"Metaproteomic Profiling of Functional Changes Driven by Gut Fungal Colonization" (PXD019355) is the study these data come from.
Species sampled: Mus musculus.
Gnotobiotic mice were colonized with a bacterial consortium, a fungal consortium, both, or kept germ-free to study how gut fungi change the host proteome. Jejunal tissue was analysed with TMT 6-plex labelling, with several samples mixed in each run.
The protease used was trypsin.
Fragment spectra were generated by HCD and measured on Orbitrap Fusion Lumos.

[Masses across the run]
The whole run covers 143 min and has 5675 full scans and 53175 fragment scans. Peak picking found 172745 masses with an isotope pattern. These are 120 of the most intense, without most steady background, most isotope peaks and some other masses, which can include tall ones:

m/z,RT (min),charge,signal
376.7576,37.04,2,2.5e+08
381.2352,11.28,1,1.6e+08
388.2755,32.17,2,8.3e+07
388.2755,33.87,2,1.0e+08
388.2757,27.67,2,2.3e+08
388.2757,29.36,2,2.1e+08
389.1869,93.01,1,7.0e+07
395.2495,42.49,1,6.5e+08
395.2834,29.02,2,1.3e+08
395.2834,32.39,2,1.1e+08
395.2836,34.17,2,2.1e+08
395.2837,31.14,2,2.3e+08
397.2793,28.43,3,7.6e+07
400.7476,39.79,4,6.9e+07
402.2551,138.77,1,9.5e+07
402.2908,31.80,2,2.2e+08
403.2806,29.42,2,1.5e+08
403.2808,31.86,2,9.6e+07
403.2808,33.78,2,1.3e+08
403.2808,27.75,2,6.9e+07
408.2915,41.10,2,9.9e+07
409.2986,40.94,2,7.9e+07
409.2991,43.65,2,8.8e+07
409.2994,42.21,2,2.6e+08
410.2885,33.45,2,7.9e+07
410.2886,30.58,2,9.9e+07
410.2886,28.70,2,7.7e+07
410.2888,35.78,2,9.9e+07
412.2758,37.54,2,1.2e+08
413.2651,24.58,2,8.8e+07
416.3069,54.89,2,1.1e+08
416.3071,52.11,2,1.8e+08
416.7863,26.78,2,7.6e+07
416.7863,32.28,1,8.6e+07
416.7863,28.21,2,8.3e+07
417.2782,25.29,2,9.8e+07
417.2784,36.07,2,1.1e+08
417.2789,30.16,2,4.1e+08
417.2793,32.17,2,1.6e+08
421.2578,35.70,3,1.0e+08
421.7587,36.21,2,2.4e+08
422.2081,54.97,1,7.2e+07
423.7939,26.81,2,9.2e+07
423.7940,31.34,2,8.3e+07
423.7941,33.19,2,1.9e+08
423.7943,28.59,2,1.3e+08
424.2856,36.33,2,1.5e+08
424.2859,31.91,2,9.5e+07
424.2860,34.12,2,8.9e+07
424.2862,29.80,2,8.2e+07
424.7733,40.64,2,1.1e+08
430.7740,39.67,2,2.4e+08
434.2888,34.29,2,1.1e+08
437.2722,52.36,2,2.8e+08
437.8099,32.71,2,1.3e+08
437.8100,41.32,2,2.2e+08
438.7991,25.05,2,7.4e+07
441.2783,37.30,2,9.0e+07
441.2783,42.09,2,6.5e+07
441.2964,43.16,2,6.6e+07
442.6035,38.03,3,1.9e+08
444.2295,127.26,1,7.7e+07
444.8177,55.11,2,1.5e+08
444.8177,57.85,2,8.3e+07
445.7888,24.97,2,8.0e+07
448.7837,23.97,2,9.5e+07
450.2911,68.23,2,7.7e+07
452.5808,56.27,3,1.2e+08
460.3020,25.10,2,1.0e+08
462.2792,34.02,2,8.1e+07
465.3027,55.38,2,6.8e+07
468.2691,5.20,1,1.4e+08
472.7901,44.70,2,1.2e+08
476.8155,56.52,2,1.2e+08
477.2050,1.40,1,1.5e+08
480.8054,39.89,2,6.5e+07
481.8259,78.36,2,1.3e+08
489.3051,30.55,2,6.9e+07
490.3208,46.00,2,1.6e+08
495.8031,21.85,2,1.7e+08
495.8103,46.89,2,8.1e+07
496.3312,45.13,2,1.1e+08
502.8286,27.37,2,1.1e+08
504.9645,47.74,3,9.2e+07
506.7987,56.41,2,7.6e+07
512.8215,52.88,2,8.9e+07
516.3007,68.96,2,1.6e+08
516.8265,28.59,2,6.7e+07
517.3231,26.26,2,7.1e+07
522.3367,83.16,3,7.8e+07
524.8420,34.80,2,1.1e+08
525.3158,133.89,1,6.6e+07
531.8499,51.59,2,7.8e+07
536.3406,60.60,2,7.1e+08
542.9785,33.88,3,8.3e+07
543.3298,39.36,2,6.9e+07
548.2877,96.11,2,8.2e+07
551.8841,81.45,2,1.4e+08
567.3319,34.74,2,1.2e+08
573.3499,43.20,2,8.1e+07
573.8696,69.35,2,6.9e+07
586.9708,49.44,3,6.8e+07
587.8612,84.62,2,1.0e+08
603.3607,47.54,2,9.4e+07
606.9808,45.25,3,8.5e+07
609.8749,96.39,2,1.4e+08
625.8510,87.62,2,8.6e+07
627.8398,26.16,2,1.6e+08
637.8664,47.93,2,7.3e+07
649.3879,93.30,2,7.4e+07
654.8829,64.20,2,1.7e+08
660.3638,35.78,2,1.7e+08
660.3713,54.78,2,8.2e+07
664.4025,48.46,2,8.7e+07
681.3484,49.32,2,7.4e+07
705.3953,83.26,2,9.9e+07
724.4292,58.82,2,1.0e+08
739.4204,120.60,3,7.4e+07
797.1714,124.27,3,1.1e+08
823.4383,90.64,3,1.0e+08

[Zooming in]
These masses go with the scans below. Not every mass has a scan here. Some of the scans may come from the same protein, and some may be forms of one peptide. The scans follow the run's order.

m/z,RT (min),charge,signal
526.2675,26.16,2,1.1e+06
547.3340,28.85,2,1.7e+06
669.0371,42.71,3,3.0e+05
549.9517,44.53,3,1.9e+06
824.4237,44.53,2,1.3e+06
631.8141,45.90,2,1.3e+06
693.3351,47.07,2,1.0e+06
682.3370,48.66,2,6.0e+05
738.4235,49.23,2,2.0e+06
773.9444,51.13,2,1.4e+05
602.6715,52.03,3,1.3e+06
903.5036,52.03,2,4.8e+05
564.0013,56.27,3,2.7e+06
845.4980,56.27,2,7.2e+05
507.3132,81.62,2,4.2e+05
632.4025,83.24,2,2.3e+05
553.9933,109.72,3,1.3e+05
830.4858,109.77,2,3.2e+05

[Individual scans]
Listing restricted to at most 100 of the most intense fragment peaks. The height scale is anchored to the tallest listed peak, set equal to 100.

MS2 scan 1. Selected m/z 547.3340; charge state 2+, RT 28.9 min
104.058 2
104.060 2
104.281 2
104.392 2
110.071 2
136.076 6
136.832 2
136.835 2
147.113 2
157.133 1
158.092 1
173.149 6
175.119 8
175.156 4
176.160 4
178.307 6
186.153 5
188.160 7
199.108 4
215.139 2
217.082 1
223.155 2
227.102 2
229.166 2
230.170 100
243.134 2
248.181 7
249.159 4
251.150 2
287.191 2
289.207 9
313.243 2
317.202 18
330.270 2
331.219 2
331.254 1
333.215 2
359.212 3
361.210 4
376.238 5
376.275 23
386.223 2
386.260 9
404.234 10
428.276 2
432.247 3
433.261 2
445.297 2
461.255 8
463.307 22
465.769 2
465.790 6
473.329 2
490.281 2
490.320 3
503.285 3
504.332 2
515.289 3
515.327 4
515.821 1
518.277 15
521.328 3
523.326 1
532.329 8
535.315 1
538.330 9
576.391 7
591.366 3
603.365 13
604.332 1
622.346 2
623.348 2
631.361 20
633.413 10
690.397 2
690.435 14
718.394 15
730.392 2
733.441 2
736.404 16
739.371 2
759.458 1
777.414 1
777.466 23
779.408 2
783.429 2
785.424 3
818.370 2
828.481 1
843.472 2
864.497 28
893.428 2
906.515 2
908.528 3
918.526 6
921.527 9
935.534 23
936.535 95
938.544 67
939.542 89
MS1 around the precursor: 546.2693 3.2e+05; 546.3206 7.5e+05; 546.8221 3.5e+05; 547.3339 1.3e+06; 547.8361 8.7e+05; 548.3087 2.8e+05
Ranking: {"[+229.1629]-SSGGLSK[+229.1629]": 0.99}
Identified fragments: 230.17 intact tag, 376.28 y1, 777.47 y6, 463.31 y2, 631.36 b5, 317.20 b1, 718.39 b6, 518.28 b4, 690.44 y5, 603.37 a5, 404.23 b2, 633.41 y4, 289.21 a1, 538.33 parent-H2O 2+, 461.26 b3, 576.39 y3, 376.24 a2, 386.22 b2-H2O, 490.28 a4, 445.30 y2-H2O, 433.26 a3, 690.40 a6, 759.46 y6-H2O

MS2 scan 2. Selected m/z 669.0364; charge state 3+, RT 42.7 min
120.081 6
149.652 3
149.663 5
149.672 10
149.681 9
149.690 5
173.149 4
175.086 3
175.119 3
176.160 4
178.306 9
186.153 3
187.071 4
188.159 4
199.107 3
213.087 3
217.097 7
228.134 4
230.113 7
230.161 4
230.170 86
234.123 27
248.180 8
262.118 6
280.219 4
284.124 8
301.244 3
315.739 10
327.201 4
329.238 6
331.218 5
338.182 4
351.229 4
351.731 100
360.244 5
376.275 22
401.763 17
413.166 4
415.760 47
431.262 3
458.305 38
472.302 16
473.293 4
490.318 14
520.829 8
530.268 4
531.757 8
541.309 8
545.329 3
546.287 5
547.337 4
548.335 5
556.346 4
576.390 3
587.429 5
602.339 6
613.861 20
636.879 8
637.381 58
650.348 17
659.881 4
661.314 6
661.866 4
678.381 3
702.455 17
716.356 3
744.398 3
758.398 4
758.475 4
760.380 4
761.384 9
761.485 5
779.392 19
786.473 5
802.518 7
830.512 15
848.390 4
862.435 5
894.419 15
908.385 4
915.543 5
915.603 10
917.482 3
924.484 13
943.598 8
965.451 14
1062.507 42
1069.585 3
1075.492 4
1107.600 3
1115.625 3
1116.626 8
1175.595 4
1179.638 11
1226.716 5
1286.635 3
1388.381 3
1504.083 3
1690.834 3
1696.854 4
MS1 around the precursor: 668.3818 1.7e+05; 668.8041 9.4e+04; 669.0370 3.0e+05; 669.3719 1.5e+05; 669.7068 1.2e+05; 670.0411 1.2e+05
Ranking: {"[+229.1629]-K[+229.1629]DQLPADEC[+57.0215]NK[+229.1629]": 0.99}
Identified fragments: 351.73 b2 2+, 230.17 intact tag, 415.76 b3 2+, 1062.51 y7, 376.28 y1, 613.86 b7 2+, 779.39 y4, 650.35 y3, 702.46 b2, 472.30 b4 2+, 830.51 b3, 894.42 y5, 965.45 y6, 490.32 y2, 915.60 a4, 761.38 y4-H2O, 520.83 b5 2+, 284.12 PAD internal, 943.60 b4, 531.76 y7 2+, 802.52 a3, 587.43 b1, 1226.72 b7, 758.40 b9 2+, 1175.60 y8, 187.07 AD internal, 473.29 y2-NH3, 556.35 b6 2+, 547.34 b6-H2O 2+, 413.17 PADE internal, 1286.64 y9-NH3, 678.38 b8 2+

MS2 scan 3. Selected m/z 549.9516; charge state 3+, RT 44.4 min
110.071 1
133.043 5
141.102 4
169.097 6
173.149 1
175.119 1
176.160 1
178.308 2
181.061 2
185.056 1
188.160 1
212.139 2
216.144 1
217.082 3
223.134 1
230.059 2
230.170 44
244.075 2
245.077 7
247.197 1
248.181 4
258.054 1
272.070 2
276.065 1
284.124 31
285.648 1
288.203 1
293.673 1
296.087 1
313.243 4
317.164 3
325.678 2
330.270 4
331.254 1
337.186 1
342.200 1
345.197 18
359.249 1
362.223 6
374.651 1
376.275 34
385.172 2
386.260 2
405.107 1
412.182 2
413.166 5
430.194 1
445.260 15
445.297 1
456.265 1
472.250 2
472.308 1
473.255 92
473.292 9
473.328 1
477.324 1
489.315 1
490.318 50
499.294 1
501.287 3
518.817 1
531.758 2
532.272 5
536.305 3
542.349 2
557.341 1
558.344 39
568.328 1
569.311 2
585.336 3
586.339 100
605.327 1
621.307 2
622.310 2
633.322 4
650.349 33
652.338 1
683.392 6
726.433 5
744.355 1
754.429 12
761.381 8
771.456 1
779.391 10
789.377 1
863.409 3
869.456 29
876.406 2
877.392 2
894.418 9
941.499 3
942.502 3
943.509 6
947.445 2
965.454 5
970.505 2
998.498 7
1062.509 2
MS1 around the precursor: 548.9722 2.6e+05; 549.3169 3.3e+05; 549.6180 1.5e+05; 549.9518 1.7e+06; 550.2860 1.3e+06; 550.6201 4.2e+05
Relative to scan 2, this peptide measures about 357.25 Da lighter. Shared peaks include scan 2's y1, y2, y3, y4, y5, y6, y7 and y7 2+. Moved by the same mass: that scan's b2 to 345.20 (b1 here), b3 to 473.26 (b2 here), b4 to 586.34 (b3 here), b7 to 869.46 (b6 here).
Ranking: {"[+229.1629]-DQLPADEC[+57.0215]NK[+229.1629]": 0.99}
Identified fragments: 586.34 b3, 473.26 b2, 490.32 y2, 230.17 intact tag, 558.34 a3, 376.28 y1, 650.35 y3, 284.12 PAD internal, 869.46 b6, 345.20 b1, 445.26 a2, 754.43 b5, 779.39 y4, 473.29 y2-NH3, 894.42 y5, 761.38 y4-H2O, 245.08 DE internal, 998.50 b7, 169.10 PA internal, 683.39 b4, 413.17 PADE internal, 133.04 C(cam) immonium, 965.45 y6, 726.43 a5, 633.32 y3-NH3, 141.10 PA-CO internal, 217.08 DE-CO internal, 317.16 y3-NH3 2+, 876.41 y5-H2O, 970.51 a7, 325.68 y3 2+, 877.39 y5-NH3, 569.31 b3-NH3, 947.45 y6-H2O, 1062.51 y7, 531.76 y7 2+, 568.33 b3-H2O, 472.31 y2-H2O, 359.25 y1-NH3, 405.11 DEC[+57.0215] internal

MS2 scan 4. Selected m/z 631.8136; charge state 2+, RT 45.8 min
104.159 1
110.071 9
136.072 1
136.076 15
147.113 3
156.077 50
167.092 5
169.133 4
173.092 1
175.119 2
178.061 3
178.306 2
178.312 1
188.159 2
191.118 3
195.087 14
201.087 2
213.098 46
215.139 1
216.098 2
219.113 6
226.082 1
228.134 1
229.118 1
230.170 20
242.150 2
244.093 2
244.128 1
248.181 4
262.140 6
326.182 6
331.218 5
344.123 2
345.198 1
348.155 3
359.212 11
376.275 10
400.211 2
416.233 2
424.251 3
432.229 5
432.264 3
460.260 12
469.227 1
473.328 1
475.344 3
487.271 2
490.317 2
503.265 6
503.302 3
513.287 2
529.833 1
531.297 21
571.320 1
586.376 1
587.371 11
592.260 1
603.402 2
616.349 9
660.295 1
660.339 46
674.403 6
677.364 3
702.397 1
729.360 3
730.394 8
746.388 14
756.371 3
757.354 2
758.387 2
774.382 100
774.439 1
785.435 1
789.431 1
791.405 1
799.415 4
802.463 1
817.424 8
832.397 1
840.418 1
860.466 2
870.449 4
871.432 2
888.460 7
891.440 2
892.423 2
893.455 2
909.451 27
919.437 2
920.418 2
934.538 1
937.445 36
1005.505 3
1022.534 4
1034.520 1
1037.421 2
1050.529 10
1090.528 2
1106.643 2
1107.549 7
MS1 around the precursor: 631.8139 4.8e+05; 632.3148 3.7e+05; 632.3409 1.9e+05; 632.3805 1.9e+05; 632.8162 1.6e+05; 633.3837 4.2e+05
Ranking: {"[+229.1629]-ETAENYLGH": 0.99}
Identified fragments: 774.38 b5, 156.08 y1, 213.10 y2, 660.34 b4, 937.45 b6, 909.45 a6, 531.30 b3, 230.17 intact tag, 136.08 Y immonium, 746.39 a5, 195.09 y2-H2O, 460.26 b2, 359.21 b1, 1050.53 b7, 110.07 H immonium, 1107.55 b8, 326.18 y3, 331.22 a1, 1022.53 a7, 503.30 a3, 432.26 a2, 756.37 b5-H2O, 201.09 AE internal, 920.42 b6-NH3, 919.44 b6-H2O, 757.35 b5-NH3, 1090.53 b8-NH3, 216.10 EN-CO internal, 513.29 b3-H2O, 244.09 EN internal, 173.09 TA internal, 226.08 EN-H2O internal

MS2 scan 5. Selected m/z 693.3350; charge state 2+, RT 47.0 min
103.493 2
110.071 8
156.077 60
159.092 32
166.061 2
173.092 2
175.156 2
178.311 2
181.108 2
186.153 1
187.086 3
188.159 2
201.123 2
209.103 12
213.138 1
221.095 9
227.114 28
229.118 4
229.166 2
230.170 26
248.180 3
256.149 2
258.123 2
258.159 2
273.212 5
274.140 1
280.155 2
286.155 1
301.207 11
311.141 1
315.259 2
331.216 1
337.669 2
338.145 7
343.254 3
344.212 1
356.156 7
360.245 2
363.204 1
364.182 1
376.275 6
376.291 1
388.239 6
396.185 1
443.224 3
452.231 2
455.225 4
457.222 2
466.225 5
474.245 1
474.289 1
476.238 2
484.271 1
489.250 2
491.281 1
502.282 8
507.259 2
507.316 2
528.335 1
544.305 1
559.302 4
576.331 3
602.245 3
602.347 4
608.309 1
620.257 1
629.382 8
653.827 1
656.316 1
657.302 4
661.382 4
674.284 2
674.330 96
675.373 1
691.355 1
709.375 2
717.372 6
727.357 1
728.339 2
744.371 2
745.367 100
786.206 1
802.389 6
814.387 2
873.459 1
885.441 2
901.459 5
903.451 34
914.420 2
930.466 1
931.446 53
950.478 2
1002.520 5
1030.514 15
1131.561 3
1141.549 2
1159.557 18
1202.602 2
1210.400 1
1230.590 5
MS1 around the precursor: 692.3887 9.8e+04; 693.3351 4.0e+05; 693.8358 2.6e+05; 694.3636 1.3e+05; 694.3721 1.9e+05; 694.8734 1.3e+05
Ranking: {"[+229.1629]-ASNGDAWVEAH": 0.99}
Identified fragments: 745.37 b6, 674.33 b5, 156.08 y1, 931.45 b7, 903.45 a7, 159.09 W immonium, 227.11 y2, 230.17 intact tag, 1159.56 b9, 1030.51 b8, 209.10 y2-H2O, 301.21 b1, 502.28 b3, 110.07 H immonium, 356.16 y3, 338.15 y3-H2O, 388.24 b2, 717.37 a6, 273.21 a1, 1230.59 b10, 1002.52 a8, 229.12 VE internal, 455.23 y4, 559.30 b4, 657.30 b5-NH3, 1131.56 a9, 201.12 VE-CO internal, 728.34 b6-NH3, 258.12 AW internal, 914.42 b7-NH3, 360.25 a2, 1141.55 b9-H2O, 258.16 WV-CO internal, 1202.60 a10, 656.32 b5-H2O, 484.27 b3-H2O, 727.36 b6-H2O, 474.29 a3, 286.16 WV internal

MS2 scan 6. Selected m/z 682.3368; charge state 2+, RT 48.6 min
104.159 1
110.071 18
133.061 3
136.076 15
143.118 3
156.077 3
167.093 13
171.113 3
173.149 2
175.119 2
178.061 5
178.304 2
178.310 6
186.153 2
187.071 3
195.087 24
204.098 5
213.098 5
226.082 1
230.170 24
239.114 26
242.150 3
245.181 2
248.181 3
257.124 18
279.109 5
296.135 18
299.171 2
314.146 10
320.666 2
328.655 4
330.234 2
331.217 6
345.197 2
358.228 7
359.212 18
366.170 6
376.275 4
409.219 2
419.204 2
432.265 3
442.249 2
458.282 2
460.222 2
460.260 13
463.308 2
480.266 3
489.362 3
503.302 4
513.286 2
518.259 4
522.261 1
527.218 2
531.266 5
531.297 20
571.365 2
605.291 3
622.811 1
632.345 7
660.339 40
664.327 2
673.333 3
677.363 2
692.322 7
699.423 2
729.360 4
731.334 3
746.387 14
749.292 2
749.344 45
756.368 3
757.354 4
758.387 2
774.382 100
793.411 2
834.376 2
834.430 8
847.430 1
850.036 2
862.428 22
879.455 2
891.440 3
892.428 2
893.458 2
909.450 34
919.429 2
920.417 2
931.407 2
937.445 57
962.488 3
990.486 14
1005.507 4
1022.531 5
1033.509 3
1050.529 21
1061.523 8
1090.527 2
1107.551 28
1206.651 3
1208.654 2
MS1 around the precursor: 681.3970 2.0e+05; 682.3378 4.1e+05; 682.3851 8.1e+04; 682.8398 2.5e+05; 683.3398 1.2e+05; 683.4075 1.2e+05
Compared with scan 4, the neutral mass is about 101.05 Da heavier. The peaks in common include scan 4's b1, b2, b3, b4, b5, b6, b7 and b8. Shifted by that mass: that scan's y1 to 257.12 (y2 here), y2 to 314.15 (y3 here).
Ranking: {"[+229.1629]-ETAENYLGHT": 0.99}
Identified fragments: 774.38 b5, 937.45 b6, 660.34 b4, 909.45 a6, 1107.55 b8, 239.11 y2-H2O, 230.17 intact tag, 195.09 GH internal, 1050.53 b7, 531.30 b3, 296.14 y3-H2O, 359.21 b1, 110.07 H immonium, 257.12 y2, 136.08 Y immonium, 746.39 a5, 460.26 b2, 167.09 GH-CO internal, 314.15 y3, 632.35 a4, 331.22 a1, 1022.53 a7, 503.30 a3, 757.35 b5-NH3, 673.33 parent-H2O 2+, 143.12 LG-CO internal, 1033.51 b7-NH3, 432.27 a2, 756.37 b5-H2O, 171.11 LG internal, 920.42 b6-NH3, 513.29 b3-H2O, 442.25 b2-H2O, 1090.53 b8-NH3, 919.43 b6-H2O, 409.22 y4-H2O, 622.81 b9 2+

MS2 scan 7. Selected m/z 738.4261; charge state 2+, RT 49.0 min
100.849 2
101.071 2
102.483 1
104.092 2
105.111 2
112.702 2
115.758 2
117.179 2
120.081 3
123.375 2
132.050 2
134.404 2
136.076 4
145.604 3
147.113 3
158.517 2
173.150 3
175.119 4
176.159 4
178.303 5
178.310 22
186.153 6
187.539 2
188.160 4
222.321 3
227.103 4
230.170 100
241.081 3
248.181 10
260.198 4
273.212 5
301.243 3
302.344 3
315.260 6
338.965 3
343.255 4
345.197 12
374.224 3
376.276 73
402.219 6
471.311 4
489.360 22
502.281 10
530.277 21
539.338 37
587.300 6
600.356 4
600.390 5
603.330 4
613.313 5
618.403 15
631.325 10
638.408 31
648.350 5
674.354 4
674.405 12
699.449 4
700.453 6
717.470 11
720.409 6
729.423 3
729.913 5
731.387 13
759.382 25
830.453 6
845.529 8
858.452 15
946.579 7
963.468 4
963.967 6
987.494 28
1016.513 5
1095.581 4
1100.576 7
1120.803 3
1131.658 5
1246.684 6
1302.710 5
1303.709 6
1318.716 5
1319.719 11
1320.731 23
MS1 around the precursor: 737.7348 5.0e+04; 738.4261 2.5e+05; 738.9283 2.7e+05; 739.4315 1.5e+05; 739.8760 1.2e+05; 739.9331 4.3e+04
Ranking: {"[+229.1629]-DGQTQVEIK[+229.1629]": 0.99}
Identified fragments: 230.17 intact tag, 376.28 y1, 987.49 b7, 759.38 b5, 489.36 y2, 530.28 b3, 618.40 y3, 858.45 b6, 731.39 a5, 345.20 b1, 717.47 y4, 502.28 a3, 631.33 b4, 845.53 y5, 1100.58 b8, 946.58 y6, 830.45 a6, 402.22 b2, 729.91 parent-NH3 2+, 1131.66 y8, 600.39 y3-H2O, 613.31 b4-H2O, 603.33 a4, 729.42 parent-H2O 2+, 374.22 a2, 101.07 Q immonium

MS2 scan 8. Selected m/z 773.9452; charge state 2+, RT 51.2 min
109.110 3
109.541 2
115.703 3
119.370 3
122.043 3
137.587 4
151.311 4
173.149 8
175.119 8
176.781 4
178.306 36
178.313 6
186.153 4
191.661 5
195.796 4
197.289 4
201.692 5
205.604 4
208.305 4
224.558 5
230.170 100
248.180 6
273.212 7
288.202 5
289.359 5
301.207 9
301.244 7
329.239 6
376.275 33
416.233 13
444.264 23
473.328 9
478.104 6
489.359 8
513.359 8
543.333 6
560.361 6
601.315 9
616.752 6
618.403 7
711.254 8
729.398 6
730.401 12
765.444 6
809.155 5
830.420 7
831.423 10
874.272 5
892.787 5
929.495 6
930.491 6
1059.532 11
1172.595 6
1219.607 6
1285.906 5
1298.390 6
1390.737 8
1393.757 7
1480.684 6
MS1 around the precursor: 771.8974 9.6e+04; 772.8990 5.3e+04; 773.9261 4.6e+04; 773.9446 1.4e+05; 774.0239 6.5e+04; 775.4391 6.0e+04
Compared with scan 7, the neutral mass is about 71.04 Da heavier. Recurring here: scan 7's y1, y2 and y3. Shifted by that mass: that scan's b1 to 416.23 (b2 here), b3 to 601.32 (b4 here), b5 to 830.42 (b6 here), b6 to 929.50 (b7 here).
Ranking: {"[+229.1629]-ADGQTQVEIK[+229.1629]": 0.99}
Identified fragments: 230.17 intact tag, 376.28 y1, 416.23 b2, 601.32 b4, 301.21 b1, 489.36 y2, 273.21 a1, 830.42 b6, 618.40 y3, 930.49 b7 M+1, 929.50 b7

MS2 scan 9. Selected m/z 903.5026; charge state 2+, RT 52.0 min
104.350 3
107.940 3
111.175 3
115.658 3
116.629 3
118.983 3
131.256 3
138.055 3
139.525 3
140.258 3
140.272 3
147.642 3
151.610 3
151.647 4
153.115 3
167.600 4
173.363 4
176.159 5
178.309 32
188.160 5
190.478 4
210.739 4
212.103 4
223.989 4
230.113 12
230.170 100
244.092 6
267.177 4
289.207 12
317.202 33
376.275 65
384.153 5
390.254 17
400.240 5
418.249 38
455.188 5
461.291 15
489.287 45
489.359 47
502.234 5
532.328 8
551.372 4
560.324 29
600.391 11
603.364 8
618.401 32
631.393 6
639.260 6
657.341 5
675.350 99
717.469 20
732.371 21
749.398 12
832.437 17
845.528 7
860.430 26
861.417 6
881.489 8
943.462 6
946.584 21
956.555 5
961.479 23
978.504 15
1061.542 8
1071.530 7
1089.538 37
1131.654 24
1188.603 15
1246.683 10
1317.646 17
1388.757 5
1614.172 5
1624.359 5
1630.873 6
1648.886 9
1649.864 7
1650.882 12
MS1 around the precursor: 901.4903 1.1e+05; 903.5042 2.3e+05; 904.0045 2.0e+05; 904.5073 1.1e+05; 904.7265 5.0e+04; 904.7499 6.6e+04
Relative to scan 8, this peptide measures about 259.11 Da heavier. Recurring here: scan 8's y1, y2 and y3. Shifted by that mass: that scan's b1 to 560.32 (b4 here), b2 to 675.35 (b5 here), b4 to 860.43 (b7 here), b6 to 1089.54 (b9 here), b7 to 1188.60 (b10 here).
Ranking: {"[+229.1629]-STAADGQTQVEIK[+229.1629]": 0.99}
Identified fragments: 230.17 intact tag, 675.35 b5, 376.28 y1, 489.36 y2, 489.29 b3, 418.25 b2, 1089.54 b9, 317.20 b1, 618.40 y3, 560.32 b4, 860.43 b7, 1131.65 y8, 961.48 b8, 946.58 y6, 732.37 b6, 717.47 y4, 1317.65 b11, 390.25 a2, 832.44 a7, 461.29 a3, 1188.60 b10, 289.21 a1, 230.11 QT internal, 600.39 y3-H2O, 1246.68 y9, 532.33 a4, 1061.54 a9, 845.53 y5, 1071.53 b9-H2O, 244.09 ADG internal, 943.46 b8-H2O, 400.24 b2-H2O, 1388.76 y11, 657.34 b5-H2O, 212.10 QT-H2O internal

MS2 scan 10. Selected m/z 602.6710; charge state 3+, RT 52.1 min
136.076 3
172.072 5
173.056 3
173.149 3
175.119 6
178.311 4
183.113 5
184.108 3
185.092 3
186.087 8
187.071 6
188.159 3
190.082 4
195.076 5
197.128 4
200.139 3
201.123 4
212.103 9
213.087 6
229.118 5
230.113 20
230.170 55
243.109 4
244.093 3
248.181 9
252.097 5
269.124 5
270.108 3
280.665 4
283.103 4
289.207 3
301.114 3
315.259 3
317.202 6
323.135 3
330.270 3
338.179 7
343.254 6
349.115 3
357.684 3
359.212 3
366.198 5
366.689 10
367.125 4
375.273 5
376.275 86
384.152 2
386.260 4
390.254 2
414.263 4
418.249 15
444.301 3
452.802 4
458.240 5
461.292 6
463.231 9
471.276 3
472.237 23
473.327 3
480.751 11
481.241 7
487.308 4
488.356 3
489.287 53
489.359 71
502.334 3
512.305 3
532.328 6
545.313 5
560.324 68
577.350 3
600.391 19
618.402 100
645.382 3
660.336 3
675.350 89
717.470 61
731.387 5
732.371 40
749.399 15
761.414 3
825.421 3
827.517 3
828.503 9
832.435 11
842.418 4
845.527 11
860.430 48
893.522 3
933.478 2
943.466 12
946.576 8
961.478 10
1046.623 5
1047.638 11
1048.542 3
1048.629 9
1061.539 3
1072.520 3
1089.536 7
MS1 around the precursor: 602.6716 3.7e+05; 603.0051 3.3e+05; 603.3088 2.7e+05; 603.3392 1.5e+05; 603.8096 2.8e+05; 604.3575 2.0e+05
Same neutral mass as scan 9, in a different charge state and at about the same time. Recurring here: that scan's b8, b9, y1, y2, y3, y4, y5 and y6.
Ranking: {"[+229.1629]-STAADGQTQVEIK[+229.1629]": 0.99}
Identified fragments: 618.40 y3, 675.35 b5, 376.28 y1, 489.36 y2, 560.32 b4, 717.47 y4, 230.17 intact tag, 489.29 b3, 860.43 b7, 732.37 b6, 230.11 QT internal, 600.39 y3-H2O, 418.25 b2, 943.47 b8-H2O, 832.44 a7, 845.53 y5, 961.48 b8, 212.10 QT-H2O internal, 828.50 y5-NH3, 186.09 GQ internal, 946.58 y6, 1089.54 b9, 317.20 b1, 187.07 AD internal, 461.29 a3, 532.33 a4, 229.12 VE internal, 201.12 VE-CO internal, 842.42 b7-H2O, 414.26 y5-H2O 2+, 301.11 DGQ internal, 827.52 y5-H2O, 471.28 b3-H2O, 173.06 DG internal, 289.21 a1, 244.09 ADG internal, 1061.54 a9, 933.48 a8, 390.25 a2

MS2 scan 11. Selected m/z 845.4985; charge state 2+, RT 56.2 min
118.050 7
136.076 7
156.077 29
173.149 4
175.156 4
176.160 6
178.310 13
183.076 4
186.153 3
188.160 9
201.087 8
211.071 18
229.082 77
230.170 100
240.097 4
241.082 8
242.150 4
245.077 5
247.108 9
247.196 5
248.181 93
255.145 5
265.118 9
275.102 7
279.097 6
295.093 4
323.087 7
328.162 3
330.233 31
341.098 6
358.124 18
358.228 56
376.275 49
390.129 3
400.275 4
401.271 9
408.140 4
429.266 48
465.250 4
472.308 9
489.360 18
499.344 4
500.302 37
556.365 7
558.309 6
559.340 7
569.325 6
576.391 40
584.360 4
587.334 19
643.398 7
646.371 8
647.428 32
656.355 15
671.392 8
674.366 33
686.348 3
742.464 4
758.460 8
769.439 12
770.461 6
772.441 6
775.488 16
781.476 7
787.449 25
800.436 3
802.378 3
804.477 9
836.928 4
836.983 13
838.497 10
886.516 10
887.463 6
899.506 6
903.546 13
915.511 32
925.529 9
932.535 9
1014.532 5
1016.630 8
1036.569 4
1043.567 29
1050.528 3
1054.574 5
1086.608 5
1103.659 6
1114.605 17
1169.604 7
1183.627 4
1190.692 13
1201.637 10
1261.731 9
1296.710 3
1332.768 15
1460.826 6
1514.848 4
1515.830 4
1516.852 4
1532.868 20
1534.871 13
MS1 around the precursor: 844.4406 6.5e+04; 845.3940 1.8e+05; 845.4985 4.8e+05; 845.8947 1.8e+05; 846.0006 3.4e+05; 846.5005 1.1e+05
Ranking: {"[+229.1629]-QAASSLQQASLK[+229.1629]": 0.99}
Identified fragments: 230.17 intact tag, 358.23 b1, 376.28 y1, 429.27 b2, 576.39 y3, 500.30 b3, 674.37 b5, 647.43 y4, 915.51 b7, 330.23 a1, 1043.57 b8, 787.45 b6, 587.33 b4, 489.36 y2, 1114.61 b9, 775.49 y5, 656.36 b5-H2O, 1332.77 y11, 903.55 y6, 1190.69 y9, 836.98 parent-NH3 2+, 769.44 b6-H2O, 886.52 y6-NH3, 1201.64 b10, 1261.73 y10, 472.31 a3, 401.27 a2, 646.37 a5, 758.46 y5-NH3, 1016.63 y7, 559.34 a4, 1103.66 y8, 569.33 b4-H2O, 1086.61 a9, 242.15 LQ internal, 1183.63 b10-H2O, 328.16 QQA internal, 1296.71 b11-H2O

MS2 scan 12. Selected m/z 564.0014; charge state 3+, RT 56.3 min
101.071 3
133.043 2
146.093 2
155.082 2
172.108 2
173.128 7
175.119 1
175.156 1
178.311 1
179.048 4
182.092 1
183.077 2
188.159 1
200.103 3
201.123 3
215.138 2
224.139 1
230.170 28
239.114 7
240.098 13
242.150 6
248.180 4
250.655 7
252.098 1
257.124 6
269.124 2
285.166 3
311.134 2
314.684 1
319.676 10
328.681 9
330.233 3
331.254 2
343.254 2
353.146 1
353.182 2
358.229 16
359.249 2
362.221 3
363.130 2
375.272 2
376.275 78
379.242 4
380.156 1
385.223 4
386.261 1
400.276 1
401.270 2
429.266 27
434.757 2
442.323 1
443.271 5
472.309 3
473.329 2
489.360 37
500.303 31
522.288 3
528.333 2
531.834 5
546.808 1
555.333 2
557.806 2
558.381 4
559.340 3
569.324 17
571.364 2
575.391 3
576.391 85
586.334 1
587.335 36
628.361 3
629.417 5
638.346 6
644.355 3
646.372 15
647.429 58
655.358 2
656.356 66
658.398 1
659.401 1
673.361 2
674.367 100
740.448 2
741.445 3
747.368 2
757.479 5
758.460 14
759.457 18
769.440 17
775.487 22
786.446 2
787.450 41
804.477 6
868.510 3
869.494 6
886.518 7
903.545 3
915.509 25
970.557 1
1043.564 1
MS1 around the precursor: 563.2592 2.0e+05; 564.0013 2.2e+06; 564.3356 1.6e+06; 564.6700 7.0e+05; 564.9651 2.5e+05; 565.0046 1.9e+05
The same neutral mass as scan 11, at another charge and at about the same time. The peaks in common include that scan's b7, b8, y1, y2, y3, y4, y5 and y6.
Ranking: {"[+229.1629]-QAASSLQQASLK[+229.1629]": 0.99}
Identified fragments: 674.37 b5, 576.39 y3, 376.28 y1, 656.36 b5-H2O, 647.43 y4, 787.45 b6, 489.36 y2, 587.34 b4, 500.30 b3, 230.17 intact tag, 429.27 b2, 915.51 b7, 775.49 y5, 759.46 a6, 569.32 b4-H2O, 769.44 b6-H2O, 358.23 b1, 646.37 a5, 758.46 y5-NH3, 886.52 y6-NH3, 173.13 SL-CO internal, 242.15 LQ internal, 257.12 QQ internal, 629.42 y4-H2O, 757.48 y5-H2O, 443.27 y6-H2O 2+, 379.24 y5-H2O 2+, 558.38 y3-H2O, 903.55 y6, 101.07 Q immonium, 472.31 a3, 200.10 QA internal, 330.23 a1, 201.12 SL internal, 559.34 a4, 172.11 QA-CO internal, 401.27 a2, 359.25 y1-NH3, 1043.56 b8

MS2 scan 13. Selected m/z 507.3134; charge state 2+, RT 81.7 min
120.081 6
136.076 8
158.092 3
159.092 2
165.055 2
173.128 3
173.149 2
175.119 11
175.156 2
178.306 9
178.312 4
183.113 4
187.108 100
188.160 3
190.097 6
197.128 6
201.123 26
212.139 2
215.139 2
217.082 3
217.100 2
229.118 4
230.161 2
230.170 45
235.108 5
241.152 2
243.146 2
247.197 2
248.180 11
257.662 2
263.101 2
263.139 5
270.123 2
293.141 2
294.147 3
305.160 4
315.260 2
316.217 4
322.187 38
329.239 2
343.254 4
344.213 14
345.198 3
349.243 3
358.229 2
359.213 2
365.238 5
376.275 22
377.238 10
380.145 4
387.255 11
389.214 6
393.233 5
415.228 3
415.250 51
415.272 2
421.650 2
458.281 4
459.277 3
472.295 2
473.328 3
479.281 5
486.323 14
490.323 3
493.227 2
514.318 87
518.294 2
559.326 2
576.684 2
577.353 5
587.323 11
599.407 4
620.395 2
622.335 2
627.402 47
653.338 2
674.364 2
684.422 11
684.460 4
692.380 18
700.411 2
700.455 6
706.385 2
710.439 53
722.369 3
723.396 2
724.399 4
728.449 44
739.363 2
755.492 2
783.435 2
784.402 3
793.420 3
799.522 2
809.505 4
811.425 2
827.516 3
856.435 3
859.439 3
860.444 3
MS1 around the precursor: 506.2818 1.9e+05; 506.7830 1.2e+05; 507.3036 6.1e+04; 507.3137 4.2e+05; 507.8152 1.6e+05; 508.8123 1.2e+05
Ranking: {"[+229.1629]-NAVITVPA": 0.95}
Identified fragments: 187.11 y2, 514.32 b3, 710.44 b5-H2O, 415.25 b2, 627.40 b4, 230.17 intact tag, 728.45 b5, 201.12 TV internal, 486.32 a3, 344.21 b1, 387.26 a2, 197.13 VP internal, 700.46 a5, 809.51 b6-H2O, 183.11 TV-H2O internal, 599.41 a4, 316.22 a1, 173.13 TV-CO internal, 827.52 b6, 799.52 a6, 215.14 IT internal

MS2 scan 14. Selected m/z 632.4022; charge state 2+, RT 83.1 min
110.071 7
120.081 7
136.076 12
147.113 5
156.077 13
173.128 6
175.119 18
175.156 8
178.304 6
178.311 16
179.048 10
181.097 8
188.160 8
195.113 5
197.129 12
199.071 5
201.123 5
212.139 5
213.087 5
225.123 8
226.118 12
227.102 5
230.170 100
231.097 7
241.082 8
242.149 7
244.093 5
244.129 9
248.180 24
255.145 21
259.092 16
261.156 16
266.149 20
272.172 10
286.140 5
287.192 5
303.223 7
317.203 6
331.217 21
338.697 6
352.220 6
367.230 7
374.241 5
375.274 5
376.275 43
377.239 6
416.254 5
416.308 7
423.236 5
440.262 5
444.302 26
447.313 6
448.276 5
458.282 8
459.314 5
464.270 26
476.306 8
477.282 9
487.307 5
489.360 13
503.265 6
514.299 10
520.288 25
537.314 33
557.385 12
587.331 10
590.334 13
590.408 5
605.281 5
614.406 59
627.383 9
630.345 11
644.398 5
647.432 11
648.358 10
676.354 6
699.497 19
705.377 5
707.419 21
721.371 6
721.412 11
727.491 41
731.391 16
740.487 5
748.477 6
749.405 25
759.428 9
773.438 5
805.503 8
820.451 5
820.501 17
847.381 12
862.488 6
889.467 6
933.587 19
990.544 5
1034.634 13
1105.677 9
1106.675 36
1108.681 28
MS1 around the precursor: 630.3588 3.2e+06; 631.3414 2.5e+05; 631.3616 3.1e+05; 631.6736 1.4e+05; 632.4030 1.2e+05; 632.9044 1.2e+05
Ranking: {"[+229.1629]-TLIGIPPAPR": 0.99}
Identified fragments: 230.17 intact tag, 614.41 b4, 727.49 b5, 537.31 y5, 444.30 b2, 520.29 y5-NH3, 255.15 y2-NH3, 331.22 b1, 707.42 y7, 266.15 PPA internal, 933.59 y9, 699.50 a5, 175.12 y1, 820.50 y8, 557.39 b3, 272.17 y2, 416.31 a2, 303.22 a1, 423.24 y4-NH3, 440.26 y4

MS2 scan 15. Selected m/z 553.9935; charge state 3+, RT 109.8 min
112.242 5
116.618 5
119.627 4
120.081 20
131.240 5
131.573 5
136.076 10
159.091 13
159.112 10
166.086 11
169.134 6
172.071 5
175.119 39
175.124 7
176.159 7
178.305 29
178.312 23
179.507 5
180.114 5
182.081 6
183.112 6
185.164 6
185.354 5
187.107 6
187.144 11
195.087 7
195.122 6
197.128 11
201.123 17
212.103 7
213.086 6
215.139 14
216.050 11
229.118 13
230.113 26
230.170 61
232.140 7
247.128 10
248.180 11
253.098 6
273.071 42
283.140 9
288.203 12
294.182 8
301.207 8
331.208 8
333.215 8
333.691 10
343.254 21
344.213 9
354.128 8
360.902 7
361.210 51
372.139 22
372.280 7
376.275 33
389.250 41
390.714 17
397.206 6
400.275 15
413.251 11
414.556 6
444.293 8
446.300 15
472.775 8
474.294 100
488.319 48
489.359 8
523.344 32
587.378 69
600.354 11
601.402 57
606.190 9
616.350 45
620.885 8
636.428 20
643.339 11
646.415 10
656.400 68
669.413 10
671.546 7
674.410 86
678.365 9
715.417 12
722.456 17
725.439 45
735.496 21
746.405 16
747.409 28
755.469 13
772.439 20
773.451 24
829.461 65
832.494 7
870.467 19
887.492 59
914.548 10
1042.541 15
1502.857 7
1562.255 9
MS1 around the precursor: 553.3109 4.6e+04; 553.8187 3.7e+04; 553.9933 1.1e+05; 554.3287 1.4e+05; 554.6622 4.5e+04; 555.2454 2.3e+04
Ranking: {"[+229.1629]-MIISVNGDLVTIR": 0.99}
Identified fragments: 474.29 b2, 674.41 b4, 587.38 b3, 656.40 b4-H2O, 230.17 intact tag, 887.49 y8, 601.40 y5, 361.21 b1, 488.32 y4, 389.25 y3, 175.12 y1, 773.45 y7, 870.47 y8-NH3, 446.30 a2, 1042.54 b8-NH3, 755.47 b5-H2O, 288.20 y2, 646.42 a4, 301.21 y5 2+, 333.22 a1

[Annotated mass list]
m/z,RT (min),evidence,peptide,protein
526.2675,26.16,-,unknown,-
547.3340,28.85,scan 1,[+229.1629]-SSGGLSK[+229.1629],Hspa9 (or a close relative)
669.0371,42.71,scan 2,[+229.1629]-K[+229.1629]DQLPADEC[+57.0215]NK[+229.1629],Hspa9
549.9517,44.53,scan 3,[+229.1629]-DQLPADEC[+57.0215]NK[+229.1629],Hspa9
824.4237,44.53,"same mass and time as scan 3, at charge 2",[+229.1629]-DQLPADEC[+57.0215]NK[+229.1629],Hspa9
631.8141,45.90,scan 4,[+229.1629]-ETAENYLGH,Hspa9
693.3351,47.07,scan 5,[+229.1629]-ASNGDAWVEAH,Hspa9
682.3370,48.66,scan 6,[+229.1629]-ETAENYLGHT,Hspa9
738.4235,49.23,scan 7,[+229.1629]-DGQTQVEIK[+229.1629],Hspa9
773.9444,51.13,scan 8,[+229.1629]-ADGQTQVEIK[+229.1629],Hspa9
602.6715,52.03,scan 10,[+229.1629]-STAADGQTQVEIK[+229.1629],Hspa9
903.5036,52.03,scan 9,[+229.1629]-STAADGQTQVEIK[+229.1629],Hspa9
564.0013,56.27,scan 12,[+229.1629]-QAASSLQQASLK[+229.1629],Hspa9
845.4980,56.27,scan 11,[+229.1629]-QAASSLQQASLK[+229.1629],Hspa9
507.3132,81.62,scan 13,[+229.1629]-NAVITVPA,Hspa9 (or a close relative)
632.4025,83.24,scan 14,[+229.1629]-TLIGIPPAPR,Hspa9
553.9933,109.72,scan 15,[+229.1629]-MIISVNGDLVTIR,Fabp4
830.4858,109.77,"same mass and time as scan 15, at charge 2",[+229.1629]-MIISVNGDLVTIR,Fabp4

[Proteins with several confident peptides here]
- Scans 1, 2, 3, 4, 5, 6, 7, 8, 9, 10, 11, 12, 13 and 14: 12 peptides of Stress-70 protein, mitochondrial (Hspa9, P38647). These scans cover residues 147-157, 176-185, 188-195, 473-485, 504-513, 549-555, 600-610 and 635-646 of its 679 residues. 2 of the peptides could also come from a close relative.